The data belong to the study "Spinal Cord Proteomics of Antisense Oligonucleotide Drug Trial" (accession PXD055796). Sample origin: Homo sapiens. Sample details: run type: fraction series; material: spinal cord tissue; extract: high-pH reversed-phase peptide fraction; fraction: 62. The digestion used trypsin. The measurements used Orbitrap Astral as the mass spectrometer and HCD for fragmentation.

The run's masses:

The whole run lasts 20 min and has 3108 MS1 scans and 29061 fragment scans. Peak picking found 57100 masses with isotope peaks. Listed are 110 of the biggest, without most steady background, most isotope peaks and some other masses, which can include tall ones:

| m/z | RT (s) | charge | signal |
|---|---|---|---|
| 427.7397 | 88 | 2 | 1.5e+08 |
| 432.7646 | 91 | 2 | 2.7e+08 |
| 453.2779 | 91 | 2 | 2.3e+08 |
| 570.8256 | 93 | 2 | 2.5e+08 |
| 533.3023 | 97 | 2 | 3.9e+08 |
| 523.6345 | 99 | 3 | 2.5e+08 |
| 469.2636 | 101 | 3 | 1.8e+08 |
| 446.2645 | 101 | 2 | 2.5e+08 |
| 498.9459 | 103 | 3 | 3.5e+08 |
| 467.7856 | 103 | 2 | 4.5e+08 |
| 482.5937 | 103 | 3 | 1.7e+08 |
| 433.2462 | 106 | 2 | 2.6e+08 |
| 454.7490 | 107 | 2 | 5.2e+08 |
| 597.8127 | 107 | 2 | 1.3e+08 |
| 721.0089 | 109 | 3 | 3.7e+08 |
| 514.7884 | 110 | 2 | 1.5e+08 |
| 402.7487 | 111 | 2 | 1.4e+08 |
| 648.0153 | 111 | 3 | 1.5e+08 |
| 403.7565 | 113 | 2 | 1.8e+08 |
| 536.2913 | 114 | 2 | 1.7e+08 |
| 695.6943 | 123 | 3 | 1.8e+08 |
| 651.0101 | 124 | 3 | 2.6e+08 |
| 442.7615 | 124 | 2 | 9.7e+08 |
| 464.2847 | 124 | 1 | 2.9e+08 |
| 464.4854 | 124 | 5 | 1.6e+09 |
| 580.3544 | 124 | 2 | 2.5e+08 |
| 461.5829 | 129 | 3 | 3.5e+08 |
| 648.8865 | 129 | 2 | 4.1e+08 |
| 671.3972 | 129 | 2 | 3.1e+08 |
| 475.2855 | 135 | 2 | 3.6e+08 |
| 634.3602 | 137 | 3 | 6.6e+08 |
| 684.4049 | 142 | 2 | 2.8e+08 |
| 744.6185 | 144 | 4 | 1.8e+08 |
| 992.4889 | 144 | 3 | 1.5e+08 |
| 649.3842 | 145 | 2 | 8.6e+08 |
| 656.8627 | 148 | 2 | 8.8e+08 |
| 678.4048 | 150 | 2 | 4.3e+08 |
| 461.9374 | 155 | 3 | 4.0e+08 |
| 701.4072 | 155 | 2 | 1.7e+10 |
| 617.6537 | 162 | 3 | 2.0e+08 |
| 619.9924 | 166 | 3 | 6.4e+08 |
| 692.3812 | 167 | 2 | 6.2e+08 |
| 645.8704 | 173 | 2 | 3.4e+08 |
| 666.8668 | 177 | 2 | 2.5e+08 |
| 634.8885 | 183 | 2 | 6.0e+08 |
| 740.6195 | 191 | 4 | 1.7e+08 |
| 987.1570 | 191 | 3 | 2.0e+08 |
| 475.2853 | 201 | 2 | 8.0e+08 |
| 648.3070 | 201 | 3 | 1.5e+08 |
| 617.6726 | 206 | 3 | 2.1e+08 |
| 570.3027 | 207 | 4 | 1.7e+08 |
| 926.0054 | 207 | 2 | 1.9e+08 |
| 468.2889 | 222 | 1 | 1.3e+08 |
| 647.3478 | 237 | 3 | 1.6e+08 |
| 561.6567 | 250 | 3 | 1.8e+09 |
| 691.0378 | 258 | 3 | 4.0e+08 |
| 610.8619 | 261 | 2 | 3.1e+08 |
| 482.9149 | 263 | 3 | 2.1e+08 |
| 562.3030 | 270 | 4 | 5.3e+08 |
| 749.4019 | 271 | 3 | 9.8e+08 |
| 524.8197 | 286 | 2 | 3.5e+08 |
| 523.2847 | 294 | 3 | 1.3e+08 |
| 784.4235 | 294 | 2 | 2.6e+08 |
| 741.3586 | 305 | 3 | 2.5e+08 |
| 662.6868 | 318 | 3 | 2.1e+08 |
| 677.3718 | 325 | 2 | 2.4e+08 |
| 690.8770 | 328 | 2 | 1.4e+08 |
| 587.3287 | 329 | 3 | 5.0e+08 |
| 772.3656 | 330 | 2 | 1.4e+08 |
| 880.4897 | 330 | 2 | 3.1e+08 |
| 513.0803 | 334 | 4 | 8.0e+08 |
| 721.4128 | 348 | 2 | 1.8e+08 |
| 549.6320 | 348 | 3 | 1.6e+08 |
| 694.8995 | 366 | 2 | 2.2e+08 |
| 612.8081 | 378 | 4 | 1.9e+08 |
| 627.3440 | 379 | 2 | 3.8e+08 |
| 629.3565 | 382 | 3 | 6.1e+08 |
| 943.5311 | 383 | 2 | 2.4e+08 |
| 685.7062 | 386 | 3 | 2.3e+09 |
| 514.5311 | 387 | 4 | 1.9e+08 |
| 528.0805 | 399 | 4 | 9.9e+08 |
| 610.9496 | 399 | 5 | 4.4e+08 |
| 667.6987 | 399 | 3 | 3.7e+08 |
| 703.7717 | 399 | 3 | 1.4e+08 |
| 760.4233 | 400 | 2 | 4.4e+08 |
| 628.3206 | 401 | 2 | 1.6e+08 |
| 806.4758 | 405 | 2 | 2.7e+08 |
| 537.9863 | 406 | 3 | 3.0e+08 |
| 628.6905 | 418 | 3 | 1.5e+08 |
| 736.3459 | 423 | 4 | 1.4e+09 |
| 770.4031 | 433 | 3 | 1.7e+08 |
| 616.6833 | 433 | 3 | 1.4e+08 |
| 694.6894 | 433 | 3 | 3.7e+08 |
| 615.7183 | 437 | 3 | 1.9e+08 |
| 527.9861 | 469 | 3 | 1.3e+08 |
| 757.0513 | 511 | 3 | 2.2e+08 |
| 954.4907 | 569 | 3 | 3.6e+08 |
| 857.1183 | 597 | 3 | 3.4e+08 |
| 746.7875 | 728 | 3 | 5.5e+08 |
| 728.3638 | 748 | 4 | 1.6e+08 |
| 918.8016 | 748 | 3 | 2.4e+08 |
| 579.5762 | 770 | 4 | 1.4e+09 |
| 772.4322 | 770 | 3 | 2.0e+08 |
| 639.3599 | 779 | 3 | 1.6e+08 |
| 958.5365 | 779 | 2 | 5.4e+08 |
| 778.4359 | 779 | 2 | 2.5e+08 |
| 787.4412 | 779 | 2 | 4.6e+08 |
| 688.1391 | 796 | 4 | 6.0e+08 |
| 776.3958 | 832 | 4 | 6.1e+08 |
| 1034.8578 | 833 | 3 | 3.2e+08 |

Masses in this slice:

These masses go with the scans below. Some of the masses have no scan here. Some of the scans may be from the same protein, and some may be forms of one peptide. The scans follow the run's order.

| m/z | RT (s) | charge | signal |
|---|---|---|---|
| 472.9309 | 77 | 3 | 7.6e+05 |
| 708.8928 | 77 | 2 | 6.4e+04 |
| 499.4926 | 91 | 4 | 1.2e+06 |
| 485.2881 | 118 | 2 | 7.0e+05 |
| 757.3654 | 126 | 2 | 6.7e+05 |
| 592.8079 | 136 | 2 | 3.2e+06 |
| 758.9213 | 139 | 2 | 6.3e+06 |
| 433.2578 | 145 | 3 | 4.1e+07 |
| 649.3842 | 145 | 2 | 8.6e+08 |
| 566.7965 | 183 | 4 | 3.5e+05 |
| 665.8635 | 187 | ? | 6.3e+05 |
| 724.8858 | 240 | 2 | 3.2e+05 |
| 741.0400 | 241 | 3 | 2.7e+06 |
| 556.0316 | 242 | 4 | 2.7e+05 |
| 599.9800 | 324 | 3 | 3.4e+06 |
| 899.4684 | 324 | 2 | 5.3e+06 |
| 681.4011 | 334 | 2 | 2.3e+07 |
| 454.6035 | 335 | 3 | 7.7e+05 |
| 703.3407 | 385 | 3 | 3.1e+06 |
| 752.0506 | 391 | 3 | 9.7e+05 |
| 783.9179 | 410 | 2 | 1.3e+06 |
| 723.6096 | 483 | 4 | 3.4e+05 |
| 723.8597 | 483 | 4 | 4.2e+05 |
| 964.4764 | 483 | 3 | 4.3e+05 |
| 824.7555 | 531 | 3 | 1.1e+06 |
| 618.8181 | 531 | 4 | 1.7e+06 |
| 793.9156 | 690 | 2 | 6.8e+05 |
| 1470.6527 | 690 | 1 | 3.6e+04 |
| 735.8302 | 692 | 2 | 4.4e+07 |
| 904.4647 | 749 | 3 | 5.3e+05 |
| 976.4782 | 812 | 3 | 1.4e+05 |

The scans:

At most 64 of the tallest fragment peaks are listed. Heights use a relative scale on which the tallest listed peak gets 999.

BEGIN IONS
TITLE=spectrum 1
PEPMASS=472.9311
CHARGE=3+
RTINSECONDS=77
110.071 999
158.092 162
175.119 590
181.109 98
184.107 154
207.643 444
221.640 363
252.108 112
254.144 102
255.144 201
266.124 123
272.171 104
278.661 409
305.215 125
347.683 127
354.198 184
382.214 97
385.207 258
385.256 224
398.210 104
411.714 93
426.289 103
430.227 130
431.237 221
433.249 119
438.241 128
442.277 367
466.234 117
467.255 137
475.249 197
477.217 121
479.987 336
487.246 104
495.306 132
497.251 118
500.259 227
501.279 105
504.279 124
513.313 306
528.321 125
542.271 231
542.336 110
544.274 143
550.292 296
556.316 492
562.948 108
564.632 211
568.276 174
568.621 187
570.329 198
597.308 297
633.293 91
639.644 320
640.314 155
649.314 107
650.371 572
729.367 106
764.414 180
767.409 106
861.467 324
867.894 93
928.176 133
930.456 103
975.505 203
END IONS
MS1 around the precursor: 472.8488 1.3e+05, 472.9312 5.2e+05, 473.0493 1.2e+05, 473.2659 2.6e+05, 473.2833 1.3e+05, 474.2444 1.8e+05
Peak labels:
m/z 175.119: y1 +R
m/z 272.171: y2 +P
m/z 385.256: y3 +L
m/z 513.313: y4 +Q
m/z 650.371: y5 +H
m/z 764.414: y6 +N
m/z 861.467: y7 +P
m/z 431.237: y7 2+
m/z 975.505: y8 +N
m/z 221.640: b1 2+ +[+304.2071]-H
m/z 556.316: b2 +N
m/z 278.661: b2 2+
m/z 767.409: b4 +PN
m/z 158.092: y1-NH3
m/z 255.144: y2-NH3
m/z 495.306: y4-H2O
m/z 528.321: a2
m/z 467.255: p-NH3 3+
m/z 252.108: NH internal
m/z 266.124: HQ internal
m/z 477.217: PNHQ internal
m/z 110.071: imm H
m/z 305.215: whole tag
Assignment: [+304.2071]-HNPNHQLPR
Confidence in the match: 99%
Source protein: BMP/retinoic acid-inducible neural-specific protein 1 (BRINP1, O60477)

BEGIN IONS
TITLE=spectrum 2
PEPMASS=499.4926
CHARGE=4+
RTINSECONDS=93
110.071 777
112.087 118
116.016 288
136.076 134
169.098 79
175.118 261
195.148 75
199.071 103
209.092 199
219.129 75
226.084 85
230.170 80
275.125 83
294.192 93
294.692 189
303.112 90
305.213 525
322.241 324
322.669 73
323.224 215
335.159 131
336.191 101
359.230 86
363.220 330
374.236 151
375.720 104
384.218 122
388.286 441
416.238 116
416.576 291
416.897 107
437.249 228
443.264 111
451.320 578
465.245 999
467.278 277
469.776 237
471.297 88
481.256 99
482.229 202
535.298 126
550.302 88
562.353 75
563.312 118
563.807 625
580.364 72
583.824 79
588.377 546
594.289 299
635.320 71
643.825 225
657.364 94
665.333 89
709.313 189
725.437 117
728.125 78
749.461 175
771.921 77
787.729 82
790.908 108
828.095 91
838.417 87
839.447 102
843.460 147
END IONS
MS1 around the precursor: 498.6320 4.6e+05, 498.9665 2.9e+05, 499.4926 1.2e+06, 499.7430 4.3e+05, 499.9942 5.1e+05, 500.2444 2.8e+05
Peak labels:
m/z 451.320: y1 +K[+304.2071]
m/z 588.377: y2 +H
m/z 294.692: y2 2+
m/z 725.437: y3 +H
m/z 363.220: y3 2+
m/z 469.776: y5 2+ +NV
m/z 535.298: y6 2+ +M
m/z 563.807: y7 2+ +G
m/z 643.825: y8 2+ +C[+57.0215]
m/z 465.245: b1 +[+304.2071]-C[+57.0215]
m/z 594.289: b2 +E
m/z 709.313: b3 +D
m/z 437.249: a1
m/z 275.125: HH internal
m/z 303.112: GMN internal
m/z 110.071: imm H
m/z 305.213: whole tag
Assignment: [+304.2071]-C[+57.0215]EDC[+57.0215]GMNVHHK[+304.2071]
Confidence in the match: 99%
Source protein: Protein kinase C delta type (PRKCD, Q05655)

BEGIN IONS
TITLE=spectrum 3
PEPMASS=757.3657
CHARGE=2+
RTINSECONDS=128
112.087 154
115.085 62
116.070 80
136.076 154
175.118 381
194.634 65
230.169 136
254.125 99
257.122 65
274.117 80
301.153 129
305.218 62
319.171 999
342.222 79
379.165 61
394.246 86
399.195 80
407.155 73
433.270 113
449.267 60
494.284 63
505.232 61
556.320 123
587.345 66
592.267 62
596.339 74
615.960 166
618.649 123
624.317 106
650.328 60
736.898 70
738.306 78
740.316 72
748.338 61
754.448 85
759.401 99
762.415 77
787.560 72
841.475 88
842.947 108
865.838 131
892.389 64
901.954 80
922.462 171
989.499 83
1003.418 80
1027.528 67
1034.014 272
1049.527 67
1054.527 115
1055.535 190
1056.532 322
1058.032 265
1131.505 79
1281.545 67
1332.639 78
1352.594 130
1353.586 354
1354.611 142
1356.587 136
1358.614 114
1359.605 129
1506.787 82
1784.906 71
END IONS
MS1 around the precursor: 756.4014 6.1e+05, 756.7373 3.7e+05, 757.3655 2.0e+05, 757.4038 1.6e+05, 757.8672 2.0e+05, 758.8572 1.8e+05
Peak labels:
m/z 175.118: y1 +R
m/z 319.171: y3 +GS
m/z 505.232: y5 +AD
m/z 592.267: y6 +S
m/z 433.270: b1 +[+304.2071]-Q
m/z 596.339: b2 +Y
m/z 759.401: b3 +Y
m/z 922.462: b4 +Y
m/z 738.306: y7-NH3
m/z 112.087: imm R-NH3
m/z 136.076: imm Y
Assignment: [+304.2071]-QYYYSADGSR
Confidence in the match: 99%
Source protein: Rho GTPase-activating protein 12 (ARHGAP12, Q8IWW6)

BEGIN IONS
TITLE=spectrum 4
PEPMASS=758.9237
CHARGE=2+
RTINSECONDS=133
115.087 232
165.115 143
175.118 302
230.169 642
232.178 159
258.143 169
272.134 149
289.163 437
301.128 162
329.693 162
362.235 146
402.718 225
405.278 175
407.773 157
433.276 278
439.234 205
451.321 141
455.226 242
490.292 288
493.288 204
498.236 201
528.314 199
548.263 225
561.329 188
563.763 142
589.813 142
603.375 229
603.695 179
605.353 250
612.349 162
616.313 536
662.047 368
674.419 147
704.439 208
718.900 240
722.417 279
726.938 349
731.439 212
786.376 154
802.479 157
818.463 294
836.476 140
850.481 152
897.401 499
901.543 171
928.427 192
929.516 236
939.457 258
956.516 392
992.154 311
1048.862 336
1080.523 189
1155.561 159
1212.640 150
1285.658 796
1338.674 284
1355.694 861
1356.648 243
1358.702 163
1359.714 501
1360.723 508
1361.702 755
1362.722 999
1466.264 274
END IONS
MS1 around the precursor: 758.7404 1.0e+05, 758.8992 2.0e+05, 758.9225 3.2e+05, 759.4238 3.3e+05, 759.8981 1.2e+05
Peak labels:
m/z 175.118: y1 +R
m/z 289.163: y2 +N
m/z 616.313: y5 +TPE
m/z 956.516: y8 +LQV
m/z 433.276: b1 +[+304.2071]-Q
m/z 561.329: b2 +Q
m/z 674.419: b3 +L
m/z 802.479: b4 +Q
m/z 901.543: b5 +V
m/z 272.134: y2-NH3
m/z 498.236: y4-NH3
m/z 405.278: a1
Assignment: [+304.2071]-QQLQVTPENR
Confidence in the match: 99%
Source protein: BTB/POZ domain-containing protein 2 (BTBD2, Q9BX70)

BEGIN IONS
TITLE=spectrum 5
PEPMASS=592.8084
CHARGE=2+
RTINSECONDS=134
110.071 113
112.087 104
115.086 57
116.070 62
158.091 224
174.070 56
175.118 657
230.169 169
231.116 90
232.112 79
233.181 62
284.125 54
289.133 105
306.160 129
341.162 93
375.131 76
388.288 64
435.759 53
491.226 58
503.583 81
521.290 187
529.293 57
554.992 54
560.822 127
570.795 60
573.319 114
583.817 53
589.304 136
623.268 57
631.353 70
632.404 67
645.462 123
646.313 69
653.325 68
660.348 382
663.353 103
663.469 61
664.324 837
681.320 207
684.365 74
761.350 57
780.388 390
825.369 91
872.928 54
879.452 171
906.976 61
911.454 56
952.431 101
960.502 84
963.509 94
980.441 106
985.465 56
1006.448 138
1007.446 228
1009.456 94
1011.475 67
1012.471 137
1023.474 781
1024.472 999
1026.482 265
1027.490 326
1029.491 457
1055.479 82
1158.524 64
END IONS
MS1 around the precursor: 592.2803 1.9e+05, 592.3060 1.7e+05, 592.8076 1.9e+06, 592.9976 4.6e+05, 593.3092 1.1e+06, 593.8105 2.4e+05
Peak labels:
m/z 175.118: y1 +R
m/z 306.160: y2 +M
m/z 664.324: y5 +C[+57.0215]VV
m/z 521.290: b2 +[+304.2071]-TD
m/z 681.320: b3 +C[+57.0215]
m/z 780.388: b4 +V
m/z 879.452: b5 +V
m/z 158.091: y1-NH3
m/z 289.133: y2-NH3
m/z 761.350: y6-H2O
m/z 653.325: a3
m/z 375.131: DC[+57.0215]V internal
m/z 112.087: imm R-NH3
Assignment: [+304.2071]-TDC[+57.0215]VVMR
Confidence in the match: 95%
Source protein: Heterogeneous nuclear ribonucleoproteins A2/B1 (HNRNPA2B1, P22626) (or a close relative)

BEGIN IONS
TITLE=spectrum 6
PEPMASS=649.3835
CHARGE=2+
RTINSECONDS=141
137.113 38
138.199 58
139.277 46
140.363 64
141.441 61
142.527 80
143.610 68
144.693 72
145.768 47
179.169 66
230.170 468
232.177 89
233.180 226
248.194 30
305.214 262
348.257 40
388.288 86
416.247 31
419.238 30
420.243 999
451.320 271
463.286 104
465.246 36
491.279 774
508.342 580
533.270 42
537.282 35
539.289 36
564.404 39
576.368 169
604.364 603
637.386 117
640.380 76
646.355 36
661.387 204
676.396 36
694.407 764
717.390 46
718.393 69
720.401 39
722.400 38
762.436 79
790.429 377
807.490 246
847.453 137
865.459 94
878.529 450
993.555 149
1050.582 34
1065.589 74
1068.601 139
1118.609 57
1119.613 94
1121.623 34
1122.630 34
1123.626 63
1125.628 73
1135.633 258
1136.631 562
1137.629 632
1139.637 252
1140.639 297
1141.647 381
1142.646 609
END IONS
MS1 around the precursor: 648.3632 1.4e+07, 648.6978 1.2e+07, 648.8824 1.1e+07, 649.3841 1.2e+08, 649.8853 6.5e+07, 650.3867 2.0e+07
Peak labels:
m/z 451.320: y1 +K[+304.2071]
m/z 508.342: y2 +G
m/z 637.386: y3 +E
m/z 694.407: y4 +G
m/z 807.490: y5 +I
m/z 878.529: y6 +A
m/z 420.243: b1 +[+304.2071]-D
m/z 491.279: b2 +A
m/z 604.364: b3 +I
m/z 661.387: b4 +G
m/z 790.429: b5 +E
m/z 847.453: b6 +G
m/z 676.396: y4-H2O
m/z 463.286: a2
m/z 576.368: a3
m/z 762.436: a5
m/z 640.380: p-H2O 2+
m/z 305.214: whole tag
Assignment: [+304.2071]-DAIGEGK[+304.2071]
Confidence in the match: 99%
Source protein: Myelin-oligodendrocyte glycoprotein (MOG, Q16653)

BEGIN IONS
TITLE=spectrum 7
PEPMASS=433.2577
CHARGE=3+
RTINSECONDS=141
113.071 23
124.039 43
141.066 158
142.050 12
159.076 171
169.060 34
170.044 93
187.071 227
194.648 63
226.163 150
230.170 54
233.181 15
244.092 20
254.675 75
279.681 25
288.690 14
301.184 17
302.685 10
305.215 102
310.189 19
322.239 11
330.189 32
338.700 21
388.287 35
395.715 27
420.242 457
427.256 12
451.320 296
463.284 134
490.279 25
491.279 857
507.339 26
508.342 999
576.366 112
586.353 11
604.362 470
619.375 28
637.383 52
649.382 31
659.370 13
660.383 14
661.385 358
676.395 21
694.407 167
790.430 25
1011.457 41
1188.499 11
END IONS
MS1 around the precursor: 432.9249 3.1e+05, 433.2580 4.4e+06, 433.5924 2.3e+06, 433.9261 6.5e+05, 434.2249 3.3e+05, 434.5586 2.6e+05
The same neutral mass as scan 6, at another charge and at about the same time. Shared peaks include that scan's b2, b3, b4, b5, y1, y2, y3 and y4.
Peak labels:
m/z 451.320: y1 +K[+304.2071]
m/z 226.163: y1 2+
m/z 508.342: y2 +G
m/z 254.675: y2 2+
m/z 637.383: y3 +E
m/z 694.407: y4 +G
m/z 420.242: b1 +[+304.2071]-D
m/z 491.279: b2 +A
m/z 604.362: b3 +I
m/z 661.385: b4 +G
m/z 790.430: b5 +E
m/z 619.375: y3-H2O
m/z 310.189: y3-H2O 2+
m/z 676.395: y4-H2O
m/z 338.700: y4-H2O 2+
m/z 586.353: b3-H2O
m/z 463.284: a2
m/z 576.366: a3
m/z 427.256: p-H2O 3+
m/z 649.382: p 2+
m/z 159.076: GE-CO internal
m/z 169.060: GE-H2O internal
m/z 187.071: GE internal
m/z 244.092: GEG internal
m/z 305.215: whole tag
Assignment: [+304.2071]-DAIGEGK[+304.2071]
Confidence in the match: 99%
Source protein: Myelin-oligodendrocyte glycoprotein (MOG, Q16653)

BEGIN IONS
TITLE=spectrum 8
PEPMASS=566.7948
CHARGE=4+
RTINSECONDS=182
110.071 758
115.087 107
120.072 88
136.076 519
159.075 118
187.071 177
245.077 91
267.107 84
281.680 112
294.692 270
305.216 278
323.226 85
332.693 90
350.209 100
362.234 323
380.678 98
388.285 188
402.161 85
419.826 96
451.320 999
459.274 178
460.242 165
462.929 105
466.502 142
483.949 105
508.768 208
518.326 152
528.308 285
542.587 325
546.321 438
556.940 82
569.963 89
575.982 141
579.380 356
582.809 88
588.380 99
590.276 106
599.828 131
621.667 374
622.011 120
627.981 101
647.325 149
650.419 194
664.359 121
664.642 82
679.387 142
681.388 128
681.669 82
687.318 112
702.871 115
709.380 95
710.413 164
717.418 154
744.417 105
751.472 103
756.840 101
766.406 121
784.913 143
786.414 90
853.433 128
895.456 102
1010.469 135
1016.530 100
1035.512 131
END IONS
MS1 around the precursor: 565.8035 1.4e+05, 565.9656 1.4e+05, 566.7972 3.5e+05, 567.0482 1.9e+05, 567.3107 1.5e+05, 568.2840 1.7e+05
Peak labels:
m/z 451.320: y1 +K[+304.2071]
m/z 579.380: y2 +Q
m/z 650.419: y3 +A
m/z 751.472: y4 +T
m/z 362.234: b1 +[+304.2071]-G
m/z 546.321: b3 +PS
m/z 709.380: b4 +Y
m/z 766.406: b5 +G
m/z 895.456: b6 +E
m/z 1010.469: b7 +D
m/z 281.680: y2-NH3 2+
m/z 528.308: b3-H2O
m/z 518.326: a3
m/z 681.388: a4
m/z 136.076: imm Y
m/z 305.216: whole tag
Assignment: [+304.2071]-GPSYGEDVSN[+0.9840]TTTAQK[+304.2071]
Confidence in the match: 85%
Source protein: Protein PML (PML, P29590)

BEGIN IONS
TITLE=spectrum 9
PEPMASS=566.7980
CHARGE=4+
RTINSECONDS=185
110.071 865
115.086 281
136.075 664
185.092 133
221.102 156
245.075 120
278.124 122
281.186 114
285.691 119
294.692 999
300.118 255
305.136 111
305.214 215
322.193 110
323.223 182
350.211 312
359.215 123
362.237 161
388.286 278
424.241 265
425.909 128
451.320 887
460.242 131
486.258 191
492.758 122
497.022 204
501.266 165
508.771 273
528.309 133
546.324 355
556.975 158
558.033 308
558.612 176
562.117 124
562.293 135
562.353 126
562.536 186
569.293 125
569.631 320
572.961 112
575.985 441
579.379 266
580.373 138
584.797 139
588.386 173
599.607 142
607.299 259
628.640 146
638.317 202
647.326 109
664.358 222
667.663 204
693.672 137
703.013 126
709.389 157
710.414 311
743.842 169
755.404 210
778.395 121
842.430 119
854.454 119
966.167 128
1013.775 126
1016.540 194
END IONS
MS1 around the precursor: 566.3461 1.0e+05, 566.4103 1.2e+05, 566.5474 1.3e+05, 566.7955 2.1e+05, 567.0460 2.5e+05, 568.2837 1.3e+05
Peak labels:
m/z 451.320: y1 +K[+304.2071]
m/z 579.379: y2 +Q
m/z 362.237: b1 +[+304.2071]-G
m/z 546.324: b3 +PS
m/z 709.389: b4 +Y
m/z 562.353: y2-NH3
m/z 528.309: b3-H2O
m/z 562.293: p-NH3 4+
m/z 136.075: imm Y
m/z 305.214: whole tag
Assignment: [+304.2071]-GPSYGEDVSNTTTAQK[+304.2071] as its M+1 isotope
Confidence in the match: 70%
Source protein: Protein PML (PML, P29590), if the peptide is right

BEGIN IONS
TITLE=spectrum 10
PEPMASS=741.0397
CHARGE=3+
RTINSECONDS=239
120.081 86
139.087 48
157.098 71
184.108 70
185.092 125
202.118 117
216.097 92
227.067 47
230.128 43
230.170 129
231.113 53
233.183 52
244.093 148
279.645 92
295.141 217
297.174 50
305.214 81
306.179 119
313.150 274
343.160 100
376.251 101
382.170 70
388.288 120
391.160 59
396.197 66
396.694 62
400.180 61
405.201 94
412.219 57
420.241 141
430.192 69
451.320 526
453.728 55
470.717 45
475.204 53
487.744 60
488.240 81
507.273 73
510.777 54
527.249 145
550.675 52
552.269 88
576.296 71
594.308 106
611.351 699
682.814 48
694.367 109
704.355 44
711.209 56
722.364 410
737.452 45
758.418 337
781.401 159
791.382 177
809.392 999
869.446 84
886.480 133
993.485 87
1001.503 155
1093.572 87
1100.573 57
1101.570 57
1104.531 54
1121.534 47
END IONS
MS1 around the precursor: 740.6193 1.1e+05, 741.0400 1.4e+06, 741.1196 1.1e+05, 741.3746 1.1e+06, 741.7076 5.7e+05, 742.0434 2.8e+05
Peak labels:
m/z 451.320: y1 +K[+304.2071]
m/z 611.351: y2 +C[+57.0215]
m/z 306.179: y2 2+
m/z 758.418: y3 +F
m/z 886.480: y4 +Q
m/z 1001.503: y5 +D
m/z 1100.573: y6 +V
m/z 420.241: b1 +[+304.2071]-D
m/z 507.273: b2 +S
m/z 594.308: b3 +S
m/z 722.364: b4 +Q
m/z 809.392: b5 +S
m/z 993.485: b7 +PS
m/z 1121.534: b8 +Q
m/z 869.446: y4-NH3
m/z 576.296: b3-H2O
m/z 704.355: b4-H2O
m/z 791.382: b5-H2O
m/z 694.367: a4
m/z 781.401: a5
m/z 157.098: SP-CO internal
m/z 185.092: SP internal
m/z 216.097: SQ internal
m/z 244.093: DQ internal
m/z 295.141: QSP-H2O internal
m/z 313.150: QSP internal
m/z 343.160: QVD internal
m/z 391.160: DQF internal
m/z 400.180: SQSP internal
m/z 412.219: PSQV internal
m/z 430.192: SQVD internal
m/z 527.249: PSQVD internal
m/z 120.081: imm F
m/z 305.214: whole tag
m/z 1101.570: y6 M+1
Assignment: [+304.2071]-DSSQSPSQVDQFC[+57.0215]K[+304.2071]
Confidence in the match: 99%
Source protein: Ras-related protein Rab-32 (RAB32, Q13637)

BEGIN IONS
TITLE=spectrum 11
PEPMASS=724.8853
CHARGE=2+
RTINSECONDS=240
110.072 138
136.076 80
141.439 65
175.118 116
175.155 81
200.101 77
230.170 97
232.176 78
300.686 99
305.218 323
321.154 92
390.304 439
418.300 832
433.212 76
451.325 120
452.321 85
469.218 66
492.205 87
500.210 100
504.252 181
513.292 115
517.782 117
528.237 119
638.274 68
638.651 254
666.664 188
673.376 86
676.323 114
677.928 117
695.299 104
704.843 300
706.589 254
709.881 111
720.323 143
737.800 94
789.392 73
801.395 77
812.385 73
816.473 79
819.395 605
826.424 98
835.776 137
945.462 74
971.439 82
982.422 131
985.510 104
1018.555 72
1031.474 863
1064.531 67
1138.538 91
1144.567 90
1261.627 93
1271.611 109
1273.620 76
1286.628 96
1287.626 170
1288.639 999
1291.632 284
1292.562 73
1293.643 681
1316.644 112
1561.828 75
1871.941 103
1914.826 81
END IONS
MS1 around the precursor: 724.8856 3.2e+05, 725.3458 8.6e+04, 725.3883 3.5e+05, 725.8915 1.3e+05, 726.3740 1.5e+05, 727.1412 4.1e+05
Peak labels:
m/z 175.118: y1 +R
m/z 433.212: y5
m/z 504.252: y6 +A
m/z 720.323: y8 +SE
m/z 819.395: y9 +V
m/z 1031.474: y11 +PD
m/z 418.300: b1 +[+304.2071]-L
m/z 816.473: b5
m/z 801.395: y9-H2O
m/z 390.304: a1
Assignment: [+304.2071]-LPDVSEAGGSGR
Confidence in the match: 99%
Source protein: F-BAR domain only protein 1 (FCHO1, O14526)

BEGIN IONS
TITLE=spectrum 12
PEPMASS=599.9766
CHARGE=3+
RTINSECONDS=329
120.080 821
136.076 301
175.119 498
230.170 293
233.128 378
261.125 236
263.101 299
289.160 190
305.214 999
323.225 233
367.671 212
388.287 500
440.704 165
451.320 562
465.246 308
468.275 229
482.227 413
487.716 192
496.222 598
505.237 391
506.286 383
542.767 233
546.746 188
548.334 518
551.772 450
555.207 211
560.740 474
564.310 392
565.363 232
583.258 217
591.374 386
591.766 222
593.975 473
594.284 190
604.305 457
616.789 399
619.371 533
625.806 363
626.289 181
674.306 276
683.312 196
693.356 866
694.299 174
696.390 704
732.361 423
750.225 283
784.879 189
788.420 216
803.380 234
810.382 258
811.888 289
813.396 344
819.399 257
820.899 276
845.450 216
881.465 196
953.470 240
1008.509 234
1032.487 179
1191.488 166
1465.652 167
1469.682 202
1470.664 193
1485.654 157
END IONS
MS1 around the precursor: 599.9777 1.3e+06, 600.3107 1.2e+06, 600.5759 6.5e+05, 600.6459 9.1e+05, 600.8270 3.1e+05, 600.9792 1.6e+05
Peak labels:
m/z 175.119: y1 +R
m/z 289.160: y2 +N
m/z 505.237: y4 +SE
m/z 604.305: y5 +V
m/z 732.361: y6 +Q
m/z 845.450: y7 +I
m/z 1008.509: y8 +Y
m/z 465.246: b1 +[+304.2071]-C[+57.0215]
m/z 564.310: b2 +V
m/z 693.356: b3 +E
m/z 953.470: b5 +PY
m/z 593.975: p-H2O 3+
m/z 136.076: imm Y
m/z 305.214: whole tag
Assignment: [+304.2071]-C[+57.0215]VEPYIQVSENR
Confidence in the match: 99%
Source protein: EGF-containing fibulin-like extracellular matrix protein 2 (EFEMP2, O95967)

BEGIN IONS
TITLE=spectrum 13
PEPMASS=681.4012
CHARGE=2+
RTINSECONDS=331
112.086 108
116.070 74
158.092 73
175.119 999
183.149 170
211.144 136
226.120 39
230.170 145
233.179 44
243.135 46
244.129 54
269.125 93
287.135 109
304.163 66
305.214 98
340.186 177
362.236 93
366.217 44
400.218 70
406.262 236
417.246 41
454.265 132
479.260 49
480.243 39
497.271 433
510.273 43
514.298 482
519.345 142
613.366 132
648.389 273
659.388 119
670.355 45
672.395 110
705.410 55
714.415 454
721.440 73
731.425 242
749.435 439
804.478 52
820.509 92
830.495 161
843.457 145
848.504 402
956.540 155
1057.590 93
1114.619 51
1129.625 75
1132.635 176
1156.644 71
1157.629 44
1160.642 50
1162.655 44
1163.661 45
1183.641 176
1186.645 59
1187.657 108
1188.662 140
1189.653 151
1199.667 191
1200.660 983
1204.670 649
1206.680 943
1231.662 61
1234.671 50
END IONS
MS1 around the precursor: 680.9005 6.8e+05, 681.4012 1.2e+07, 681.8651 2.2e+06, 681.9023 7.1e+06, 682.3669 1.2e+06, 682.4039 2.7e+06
Peak labels:
m/z 175.119: y1 +R
m/z 304.163: y2 +E
m/z 417.246: y3 +L
m/z 514.298: y4 +P
m/z 613.366: y5 +V
m/z 714.415: y6 +T
m/z 843.457: y7 +E
m/z 956.540: y8 +L
m/z 406.262: b1 +[+304.2071]-T
m/z 519.345: b2 +L
m/z 648.389: b3 +E
m/z 749.435: b4 +T
m/z 848.504: b5 +V
m/z 158.092: y1-NH3
m/z 287.135: y2-NH3
m/z 400.218: y3-NH3
m/z 497.271: y4-NH3
m/z 731.425: b4-H2O
m/z 830.495: b5-H2O
m/z 721.440: a4
m/z 820.509: a5
m/z 672.395: p-H2O 2+
m/z 183.149: PL-CO internal
m/z 211.144: PL internal
m/z 243.135: LE internal
m/z 340.186: PLE internal
m/z 112.086: imm R-NH3
m/z 305.214: whole tag
Assignment: [+304.2071]-TLETVPLER
Confidence in the match: 99%
Source protein: Heterogeneous nuclear ribonucleoproteins A2/B1 (HNRNPA2B1, P22626)

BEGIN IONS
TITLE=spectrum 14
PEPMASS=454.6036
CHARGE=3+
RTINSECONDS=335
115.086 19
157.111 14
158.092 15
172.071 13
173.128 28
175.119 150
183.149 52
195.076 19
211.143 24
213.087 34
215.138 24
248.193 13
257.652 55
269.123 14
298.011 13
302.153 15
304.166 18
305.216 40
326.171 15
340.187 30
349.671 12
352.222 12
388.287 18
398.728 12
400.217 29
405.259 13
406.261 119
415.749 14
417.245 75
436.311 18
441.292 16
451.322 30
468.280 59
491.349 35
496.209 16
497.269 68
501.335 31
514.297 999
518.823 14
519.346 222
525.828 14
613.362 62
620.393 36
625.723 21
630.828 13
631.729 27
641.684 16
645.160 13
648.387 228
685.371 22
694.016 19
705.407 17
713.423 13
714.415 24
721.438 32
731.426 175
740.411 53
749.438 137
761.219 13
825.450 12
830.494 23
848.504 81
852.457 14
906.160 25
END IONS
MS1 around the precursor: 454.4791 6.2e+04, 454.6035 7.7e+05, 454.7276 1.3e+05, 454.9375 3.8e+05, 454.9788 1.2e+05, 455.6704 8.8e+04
Same neutral mass as scan 13, at another charge and at about the same time. Shared peaks include that scan's b3, b4, b5, y1, y3, y4, y5 and y6.
Peak labels:
m/z 175.119: y1 +R
m/z 417.245: y3 +LE
m/z 514.297: y4 +P
m/z 257.652: y4 2+
m/z 613.362: y5 +V
m/z 714.415: y6 +T
m/z 406.261: b1 +[+304.2071]-T
m/z 519.346: b2 +L
m/z 648.387: b3 +E
m/z 749.438: b4 +T
m/z 848.504: b5 +V
m/z 158.092: y1-NH3
m/z 400.217: y3-NH3
m/z 497.269: y4-NH3
m/z 825.450: y7-H2O
m/z 501.335: b2-H2O
m/z 731.426: b4-H2O
m/z 830.494: b5-H2O
m/z 491.349: a2
m/z 620.393: a3
m/z 721.438: a4
m/z 183.149: PL-CO internal
m/z 211.143: PL internal
m/z 340.187: PLE internal
m/z 305.216: whole tag
Assignment: [+304.2071]-TLETVPLER
Confidence in the match: 99%
Source protein: Heterogeneous nuclear ribonucleoproteins A2/B1 (HNRNPA2B1, P22626)

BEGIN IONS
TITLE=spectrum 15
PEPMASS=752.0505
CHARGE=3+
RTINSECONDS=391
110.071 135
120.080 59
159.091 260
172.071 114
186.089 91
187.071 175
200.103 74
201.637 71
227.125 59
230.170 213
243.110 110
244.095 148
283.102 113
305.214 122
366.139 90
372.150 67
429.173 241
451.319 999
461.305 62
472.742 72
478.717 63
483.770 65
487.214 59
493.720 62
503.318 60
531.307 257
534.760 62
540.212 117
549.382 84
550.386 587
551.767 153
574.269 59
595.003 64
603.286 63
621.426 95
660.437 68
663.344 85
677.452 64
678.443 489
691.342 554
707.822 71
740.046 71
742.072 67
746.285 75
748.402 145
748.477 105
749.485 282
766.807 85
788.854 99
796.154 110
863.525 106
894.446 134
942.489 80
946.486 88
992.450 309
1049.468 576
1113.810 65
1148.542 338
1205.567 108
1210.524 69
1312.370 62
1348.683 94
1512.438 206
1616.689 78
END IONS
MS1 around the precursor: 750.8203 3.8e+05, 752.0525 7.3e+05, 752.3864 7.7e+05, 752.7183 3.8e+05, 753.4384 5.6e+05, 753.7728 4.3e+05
Peak labels:
m/z 451.319: y1 +K[+304.2071]
m/z 550.386: y2 +V
m/z 621.426: y3 +A
m/z 678.443: y4 +G
m/z 749.485: y5 +A
m/z 863.525: y6 +N
m/z 531.307: b2 +[+304.2071]-PE
m/z 691.342: b3 +C[+57.0215]
m/z 992.450: b5 +WD
m/z 1049.468: b6 +G
m/z 1148.542: b7 +V
m/z 1205.567: b8 +G
m/z 660.437: y4-H2O
m/z 1616.689: b13-NH3
m/z 503.318: a2
m/z 663.344: a3
m/z 172.071: GN internal
m/z 186.089: NA internal
m/z 187.071: GE internal
m/z 200.103: AGA internal
m/z 243.110: GNA internal
m/z 244.095: GEG internal
m/z 372.150: EGNA internal
m/z 159.091: imm W
m/z 305.214: whole tag
Assignment: [+304.2071]-PEC[+57.0215]WDGVGEGNAGAVK[+304.2071]
Confidence in the match: 99%
Source protein: Isoform 7 of Protein NDRG4 (NDRG4, Q9ULP0-7)

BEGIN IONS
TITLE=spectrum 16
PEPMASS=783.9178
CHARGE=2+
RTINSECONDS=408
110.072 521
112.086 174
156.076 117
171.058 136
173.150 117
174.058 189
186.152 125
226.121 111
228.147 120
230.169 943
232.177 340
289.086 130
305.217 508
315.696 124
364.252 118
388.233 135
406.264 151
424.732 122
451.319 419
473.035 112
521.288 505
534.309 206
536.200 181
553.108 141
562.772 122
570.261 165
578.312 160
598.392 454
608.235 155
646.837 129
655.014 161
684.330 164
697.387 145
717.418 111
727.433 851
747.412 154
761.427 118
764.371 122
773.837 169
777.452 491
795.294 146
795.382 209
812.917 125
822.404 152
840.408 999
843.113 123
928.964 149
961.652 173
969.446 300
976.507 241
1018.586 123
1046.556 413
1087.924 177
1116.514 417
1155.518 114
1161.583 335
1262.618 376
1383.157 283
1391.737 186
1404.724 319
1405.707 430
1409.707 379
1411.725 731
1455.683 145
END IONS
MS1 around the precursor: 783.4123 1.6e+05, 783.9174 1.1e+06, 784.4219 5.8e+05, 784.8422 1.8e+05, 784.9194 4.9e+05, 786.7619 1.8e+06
Peak labels:
m/z 451.319: y1 +K[+304.2071]
m/z 598.392: y2 +F
m/z 727.433: y3 +E
m/z 1046.556: y6 +GFD
m/z 1161.583: y7 +D
m/z 406.264: b1 +[+304.2071]-T
m/z 521.288: b2 +D
m/z 578.312: b3 +G
m/z 840.408: b5 +FD
m/z 969.446: b6 +E
m/z 1116.514: b7 +F
m/z 822.404: b5-H2O
m/z 305.217: whole tag
Assignment: [+304.2071]-TDGFDEFK[+304.2071]
Confidence in the match: 99%
Source protein: Protein PML (PML, P29590)

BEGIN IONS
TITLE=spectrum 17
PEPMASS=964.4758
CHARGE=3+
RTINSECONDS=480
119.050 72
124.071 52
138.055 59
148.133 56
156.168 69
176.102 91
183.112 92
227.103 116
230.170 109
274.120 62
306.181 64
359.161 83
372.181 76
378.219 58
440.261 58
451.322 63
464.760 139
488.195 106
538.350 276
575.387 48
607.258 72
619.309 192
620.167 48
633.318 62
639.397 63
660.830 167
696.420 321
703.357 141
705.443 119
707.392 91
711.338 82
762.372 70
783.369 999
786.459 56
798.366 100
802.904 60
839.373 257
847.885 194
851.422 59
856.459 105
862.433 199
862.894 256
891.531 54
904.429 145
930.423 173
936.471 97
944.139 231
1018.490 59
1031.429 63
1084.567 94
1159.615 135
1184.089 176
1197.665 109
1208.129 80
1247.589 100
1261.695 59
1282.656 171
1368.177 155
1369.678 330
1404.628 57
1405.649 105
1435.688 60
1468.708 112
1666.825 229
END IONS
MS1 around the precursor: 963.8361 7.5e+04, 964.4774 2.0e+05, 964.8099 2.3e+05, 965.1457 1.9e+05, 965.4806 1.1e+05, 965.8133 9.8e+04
Peak labels:
m/z 451.322: y1 +K[+304.2071]
m/z 538.350: y2 +S
m/z 639.397: y3 +T
m/z 696.420: y4 +G
m/z 856.459: y5 +C[+57.0215]
m/z 1084.567: y7 +EV
m/z 1197.665: y8 +I
m/z 633.318: b8 2+
m/z 783.369: b10 2+ +WN
m/z 847.885: b11 2+ +E
m/z 904.429: b12 2+ +I
m/z 1018.490: b14 2+ +EV
m/z 1247.589: b8-H2O
m/z 839.373: b11-NH3 2+
Assignment: [+304.2071]-INRDDEMSWNEIEVC[+57.0215]GTSK[+304.2071]
Confidence in the match: 99%
Source protein: E3 ubiquitin-protein ligase TRIM36 (TRIM36, Q9NQ86)

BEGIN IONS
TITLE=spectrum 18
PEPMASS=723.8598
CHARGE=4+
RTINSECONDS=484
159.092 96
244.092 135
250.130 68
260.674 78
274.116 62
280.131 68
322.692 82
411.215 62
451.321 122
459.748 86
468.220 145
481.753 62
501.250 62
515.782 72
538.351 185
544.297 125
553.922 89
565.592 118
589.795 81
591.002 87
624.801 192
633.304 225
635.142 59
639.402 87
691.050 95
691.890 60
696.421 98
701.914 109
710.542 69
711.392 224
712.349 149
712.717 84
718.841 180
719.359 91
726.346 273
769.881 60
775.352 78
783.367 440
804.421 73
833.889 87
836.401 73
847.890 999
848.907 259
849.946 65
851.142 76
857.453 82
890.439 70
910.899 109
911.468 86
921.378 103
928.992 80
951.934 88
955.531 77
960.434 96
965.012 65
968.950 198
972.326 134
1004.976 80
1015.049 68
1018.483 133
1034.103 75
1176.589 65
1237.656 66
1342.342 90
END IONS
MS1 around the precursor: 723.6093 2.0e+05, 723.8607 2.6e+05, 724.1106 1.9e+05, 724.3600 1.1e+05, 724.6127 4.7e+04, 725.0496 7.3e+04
Peak labels:
m/z 451.321: y1 +K[+304.2071]
m/z 538.351: y2 +S
m/z 639.402: y3 +T
m/z 696.421: y4 +G
m/z 955.531: y6 +VC[+57.0215]
m/z 459.748: b5 2+
m/z 589.795: b7 2+ +EM
m/z 633.304: b8 2+ +S
m/z 726.346: b9 2+ +W
m/z 783.367: b10 2+ +N
m/z 847.890: b11 2+ +E
m/z 968.950: b13 2+ +IE
m/z 1018.483: b14 2+ +V
m/z 260.674: y2-H2O 2+
m/z 712.349: y10-NH3 2+
m/z 848.907: y12-NH3 2+
m/z 624.801: b8-NH3 2+
m/z 960.434: b13-NH3 2+
m/z 719.359: p-NH3 4+
m/z 244.092: NE internal
m/z 274.116: SW internal
m/z 159.092: imm W
Assignment: [+304.2071]-INRDDEMSWNEIEVC[+57.0215]GTSK[+304.2071] as its M+1 isotope
Confidence in the match: 99%
Source protein: E3 ubiquitin-protein ligase TRIM36 (TRIM36, Q9NQ86)

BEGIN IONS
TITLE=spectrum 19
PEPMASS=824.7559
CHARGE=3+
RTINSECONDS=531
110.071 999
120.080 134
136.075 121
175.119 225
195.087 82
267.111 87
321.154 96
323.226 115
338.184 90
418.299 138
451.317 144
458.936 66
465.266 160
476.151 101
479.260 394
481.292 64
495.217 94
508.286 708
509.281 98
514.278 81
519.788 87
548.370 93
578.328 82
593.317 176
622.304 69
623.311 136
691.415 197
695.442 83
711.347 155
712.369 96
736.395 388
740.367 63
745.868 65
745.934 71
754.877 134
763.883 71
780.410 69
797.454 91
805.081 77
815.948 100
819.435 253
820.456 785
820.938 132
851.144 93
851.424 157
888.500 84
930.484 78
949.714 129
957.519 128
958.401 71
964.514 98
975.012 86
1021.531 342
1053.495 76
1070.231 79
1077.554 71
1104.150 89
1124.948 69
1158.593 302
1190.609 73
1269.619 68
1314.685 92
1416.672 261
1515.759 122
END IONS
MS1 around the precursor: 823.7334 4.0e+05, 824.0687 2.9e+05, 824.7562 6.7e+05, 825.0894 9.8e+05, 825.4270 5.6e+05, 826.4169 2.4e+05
Peak labels:
m/z 175.119: y1 +R
m/z 338.184: y2 +Y
m/z 508.286: y4 +GI
m/z 623.311: y5 +D
m/z 736.395: y6 +I
m/z 851.424: y7 +D
m/z 964.514: y8 +L
m/z 1021.531: y9 +G
m/z 1158.593: y10 +H
m/z 1416.672: y12 +EE
m/z 1515.759: y13 +V
m/z 418.299: b1 +[+304.2071]-L
m/z 578.328: b2 +C[+57.0215]
m/z 691.415: b3 +I
m/z 820.456: b4 +E
m/z 957.519: b5 +H
m/z 479.260: b5 2+
m/z 593.317: b7 2+ +VE
m/z 1314.685: b8 +E
m/z 754.877: b10 2+ +HG
m/z 321.154: y2-NH3
m/z 1269.619: y11-H2O
m/z 519.788: b6-H2O 2+
m/z 745.868: b10-H2O 2+
m/z 195.087: HG internal
m/z 267.111: EH internal
m/z 495.217: EHVE internal
m/z 110.071: imm H
m/z 136.075: imm Y
Assignment: [+304.2071]-LC[+57.0215]IEHVEEHGLDIDGIYR
Confidence in the match: 99%
Source protein: Rho GTPase-activating protein 12 (ARHGAP12, Q8IWW6)

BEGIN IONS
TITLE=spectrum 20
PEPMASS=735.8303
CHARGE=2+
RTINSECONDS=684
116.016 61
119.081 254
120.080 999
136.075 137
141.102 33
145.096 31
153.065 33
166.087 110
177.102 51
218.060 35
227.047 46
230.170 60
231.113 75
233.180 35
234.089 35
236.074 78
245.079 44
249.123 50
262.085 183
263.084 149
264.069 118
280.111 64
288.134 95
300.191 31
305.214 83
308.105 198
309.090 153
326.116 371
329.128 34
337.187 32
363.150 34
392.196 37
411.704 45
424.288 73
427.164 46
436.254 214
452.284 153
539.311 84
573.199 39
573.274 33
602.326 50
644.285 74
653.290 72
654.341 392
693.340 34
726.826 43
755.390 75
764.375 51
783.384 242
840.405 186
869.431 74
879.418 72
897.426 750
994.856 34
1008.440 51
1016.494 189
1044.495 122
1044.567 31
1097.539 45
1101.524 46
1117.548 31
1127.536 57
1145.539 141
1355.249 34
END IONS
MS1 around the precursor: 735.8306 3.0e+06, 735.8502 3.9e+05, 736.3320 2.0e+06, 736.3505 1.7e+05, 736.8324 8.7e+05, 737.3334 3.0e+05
Peak labels:
m/z 166.087: y1 +F
m/z 326.116: y2 +C[+57.0215]
m/z 427.164: y3 +T
m/z 452.284: b1 +[+304.2071]-F
m/z 539.311: b2 +S
m/z 654.341: b3 +D
m/z 783.384: b4 +E
m/z 840.405: b5 +G
m/z 897.426: b6 +G
m/z 1044.495: b7 +F
m/z 1145.539: b8 +T
m/z 308.105: y2-H2O
m/z 879.418: b6-H2O
m/z 1127.536: b8-H2O
m/z 424.288: a1
m/z 755.390: a4
m/z 869.431: a6
m/z 1016.494: a7
m/z 1117.548: a8
m/z 726.826: p-H2O 2+
m/z 231.113: FT-H2O internal
m/z 234.089: TC[+57.0215]-CO internal
m/z 245.079: DE internal
m/z 249.123: FT internal
m/z 262.085: TC[+57.0215] internal
m/z 120.080: imm F
m/z 305.214: whole tag
Assignment: [+304.2071]-FSDEGGFTC[+57.0215]F
Confidence in the match: 99%
Source protein: Myelin-oligodendrocyte glycoprotein (MOG, Q16653)

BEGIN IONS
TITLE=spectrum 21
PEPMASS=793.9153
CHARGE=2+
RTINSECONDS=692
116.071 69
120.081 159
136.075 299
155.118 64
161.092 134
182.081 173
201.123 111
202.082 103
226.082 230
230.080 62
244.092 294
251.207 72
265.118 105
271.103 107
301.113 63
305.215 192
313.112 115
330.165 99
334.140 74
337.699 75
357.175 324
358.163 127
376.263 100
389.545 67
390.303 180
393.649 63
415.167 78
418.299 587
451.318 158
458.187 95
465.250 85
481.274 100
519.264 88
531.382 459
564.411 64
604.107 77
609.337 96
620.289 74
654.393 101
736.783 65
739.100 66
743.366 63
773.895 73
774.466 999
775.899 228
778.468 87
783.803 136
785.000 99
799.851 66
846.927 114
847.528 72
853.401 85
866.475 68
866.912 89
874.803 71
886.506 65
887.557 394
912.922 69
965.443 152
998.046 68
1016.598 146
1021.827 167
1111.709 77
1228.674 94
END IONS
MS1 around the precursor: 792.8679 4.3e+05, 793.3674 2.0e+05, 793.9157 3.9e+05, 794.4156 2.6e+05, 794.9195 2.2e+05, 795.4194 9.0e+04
Peak labels:
m/z 182.081: y1 +Y
m/z 418.299: b1 +[+304.2071]-I
m/z 531.382: b2 +I
m/z 774.466: b4 +QD
m/z 887.557: b5 +L
m/z 1016.598: b6 +E
m/z 265.118: y2-H2O
m/z 390.303: a1
m/z 357.175: IQD internal
m/z 358.163: DLE internal
m/z 136.075: imm Y
m/z 305.215: whole tag
Assignment: [+304.2071]-IIQDLENSSTY
Confidence in the match: 99%
Source protein: E3 ubiquitin-protein ligase TRIM36 (TRIM36, Q9NQ86)

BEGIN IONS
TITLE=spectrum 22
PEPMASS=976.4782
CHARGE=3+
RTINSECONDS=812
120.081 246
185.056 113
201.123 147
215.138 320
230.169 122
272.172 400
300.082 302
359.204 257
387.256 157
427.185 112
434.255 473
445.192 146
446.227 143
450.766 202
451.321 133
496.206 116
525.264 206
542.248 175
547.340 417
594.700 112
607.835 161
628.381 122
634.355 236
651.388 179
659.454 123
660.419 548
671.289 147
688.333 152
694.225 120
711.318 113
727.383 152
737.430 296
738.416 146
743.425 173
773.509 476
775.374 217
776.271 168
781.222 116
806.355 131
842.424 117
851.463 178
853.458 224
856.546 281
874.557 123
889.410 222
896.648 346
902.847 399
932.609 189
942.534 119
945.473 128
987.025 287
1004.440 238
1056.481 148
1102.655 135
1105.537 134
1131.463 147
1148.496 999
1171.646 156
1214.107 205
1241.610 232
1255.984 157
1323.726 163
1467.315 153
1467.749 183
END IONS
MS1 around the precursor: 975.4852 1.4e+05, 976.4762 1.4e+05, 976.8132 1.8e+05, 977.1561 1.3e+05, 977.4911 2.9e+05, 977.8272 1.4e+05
Peak labels:
m/z 272.172: y2 +PR
m/z 359.204: y3 +S
m/z 446.227: y4 +S
m/z 688.333: y6 +NQ
m/z 775.374: y7 +S
m/z 889.410: y8 +N
m/z 1004.440: y9 +D
m/z 1148.496: y11 +GS
m/z 434.255: b1 +[+304.2071]-E
m/z 547.340: b2 +L
m/z 660.419: b3 +L
m/z 773.509: b4 +L
m/z 874.557: b5 +T
m/z 1102.655: b7 +LD
m/z 1131.463: y11-NH3
m/z 856.546: b5-H2O
m/z 445.192: TLDD internal
m/z 120.081: imm F
Assignment: [+304.2071]-ELLLTLDDSFNDVGSDNSNQSSPR
Confidence in the match: 99%
Source protein: E3 ubiquitin-protein ligase TRIM36 (TRIM36, Q9NQ86)

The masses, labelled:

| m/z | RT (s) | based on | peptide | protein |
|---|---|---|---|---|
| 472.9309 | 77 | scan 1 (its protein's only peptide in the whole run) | [+304.2071]-HNPNHQLPR | BRINP1 (rests on one peptide) |
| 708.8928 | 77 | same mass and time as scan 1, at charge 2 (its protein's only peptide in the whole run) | [+304.2071]-HNPNHQLPR | BRINP1 (rests on one peptide) |
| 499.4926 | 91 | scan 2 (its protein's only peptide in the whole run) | [+304.2071]-C[+57.0215]EDC[+57.0215]GMNVHHK[+304.2071] | PRKCD (rests on one peptide) |
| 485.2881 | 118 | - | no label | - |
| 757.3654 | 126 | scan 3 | [+304.2071]-QYYYSADGSR | ARHGAP12 |
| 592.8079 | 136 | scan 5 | [+304.2071]-TDC[+57.0215]VVMR | HNRNPA2B1 (or a close relative) |
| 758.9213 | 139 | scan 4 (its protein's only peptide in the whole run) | [+304.2071]-QQLQVTPENR | BTBD2 (rests on one peptide) |
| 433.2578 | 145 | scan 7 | [+304.2071]-DAIGEGK[+304.2071] | MOG |
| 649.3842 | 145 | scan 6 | [+304.2071]-DAIGEGK[+304.2071] | MOG |
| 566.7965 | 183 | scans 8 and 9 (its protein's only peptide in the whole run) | [+304.2071]-GPSYGEDVSN[+0.9840]TTTAQK[+304.2071] | PML (rests on one peptide) |
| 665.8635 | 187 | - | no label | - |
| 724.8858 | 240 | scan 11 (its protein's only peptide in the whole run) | [+304.2071]-LPDVSEAGGSGR | FCHO1 (rests on one peptide) |
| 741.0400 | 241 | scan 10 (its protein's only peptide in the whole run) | [+304.2071]-DSSQSPSQVDQFC[+57.0215]K[+304.2071] | RAB32 (rests on one peptide) |
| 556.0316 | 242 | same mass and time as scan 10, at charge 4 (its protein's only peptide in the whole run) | [+304.2071]-DSSQSPSQVDQFC[+57.0215]K[+304.2071] | RAB32 (rests on one peptide) |
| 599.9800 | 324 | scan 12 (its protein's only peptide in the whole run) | [+304.2071]-C[+57.0215]VEPYIQVSENR | EFEMP2 (rests on one peptide) |
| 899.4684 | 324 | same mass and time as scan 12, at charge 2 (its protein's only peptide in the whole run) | [+304.2071]-C[+57.0215]VEPYIQVSENR | EFEMP2 (rests on one peptide) |
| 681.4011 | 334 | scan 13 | [+304.2071]-TLETVPLER | HNRNPA2B1 |
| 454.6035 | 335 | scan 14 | [+304.2071]-TLETVPLER | HNRNPA2B1 |
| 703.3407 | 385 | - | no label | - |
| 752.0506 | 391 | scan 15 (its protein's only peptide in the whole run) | [+304.2071]-PEC[+57.0215]WDGVGEGNAGAVK[+304.2071] | NDRG4 (rests on one peptide) |
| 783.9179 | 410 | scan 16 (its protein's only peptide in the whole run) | [+304.2071]-TDGFDEFK[+304.2071] | PML (rests on one peptide) |
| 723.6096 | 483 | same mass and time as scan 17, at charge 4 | [+304.2071]-INRDDEMSWNEIEVC[+57.0215]GTSK[+304.2071] | TRIM36 |
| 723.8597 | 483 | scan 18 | [+304.2071]-INRDDEMSWNEIEVC[+57.0215]GTSK[+304.2071] as its M+1 isotope | TRIM36 |
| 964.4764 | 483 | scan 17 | [+304.2071]-INRDDEMSWNEIEVC[+57.0215]GTSK[+304.2071] | TRIM36 |
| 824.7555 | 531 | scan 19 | [+304.2071]-LC[+57.0215]IEHVEEHGLDIDGIYR | ARHGAP12 |
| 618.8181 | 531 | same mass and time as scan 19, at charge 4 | [+304.2071]-LC[+57.0215]IEHVEEHGLDIDGIYR | ARHGAP12 |
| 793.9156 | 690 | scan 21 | [+304.2071]-IIQDLENSSTY | TRIM36 |
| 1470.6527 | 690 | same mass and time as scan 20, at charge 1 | [+304.2071]-FSDEGGFTC[+57.0215]F | MOG |
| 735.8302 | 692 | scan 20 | [+304.2071]-FSDEGGFTC[+57.0215]F | MOG |
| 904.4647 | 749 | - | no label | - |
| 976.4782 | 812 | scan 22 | [+304.2071]-ELLLTLDDSFNDVGSDNSNQSSPR | TRIM36 |

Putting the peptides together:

- Scans 3 and 19: 2 peptides of Rho GTPase-activating protein 12 (ARHGAP12, Q8IWW6). These scans cover residues 374-383 and 675-692 of its 846 residues.
- Scans 5, 13 and 14: 2 peptides of Heterogeneous nuclear ribonucleoproteins A2/B1 (HNRNPA2B1, P22626). These scans cover residues 4-12 and 48-54 of its 353 residues. 1 of the peptides could also come from a close relative.
- Scans 6, 7 and 20: 2 peptides of Myelin-oligodendrocyte glycoprotein (MOG, Q16653). These scans cover residues 103-109 and 119-128 of its 247 residues.
- Scans 8 and 16: 2 peptides of Protein PML (PML, P29590). These scans cover residues 373-380 and 461-476 of its 882 residues. Scan 9 may belong here too.
- Scans 17, 18, 21 and 22: 3 peptides of E3 ubiquitin-protein ligase TRIM36 (TRIM36, Q9NQ86). These scans cover residues 59-82 and 455-484 of its 728 residues.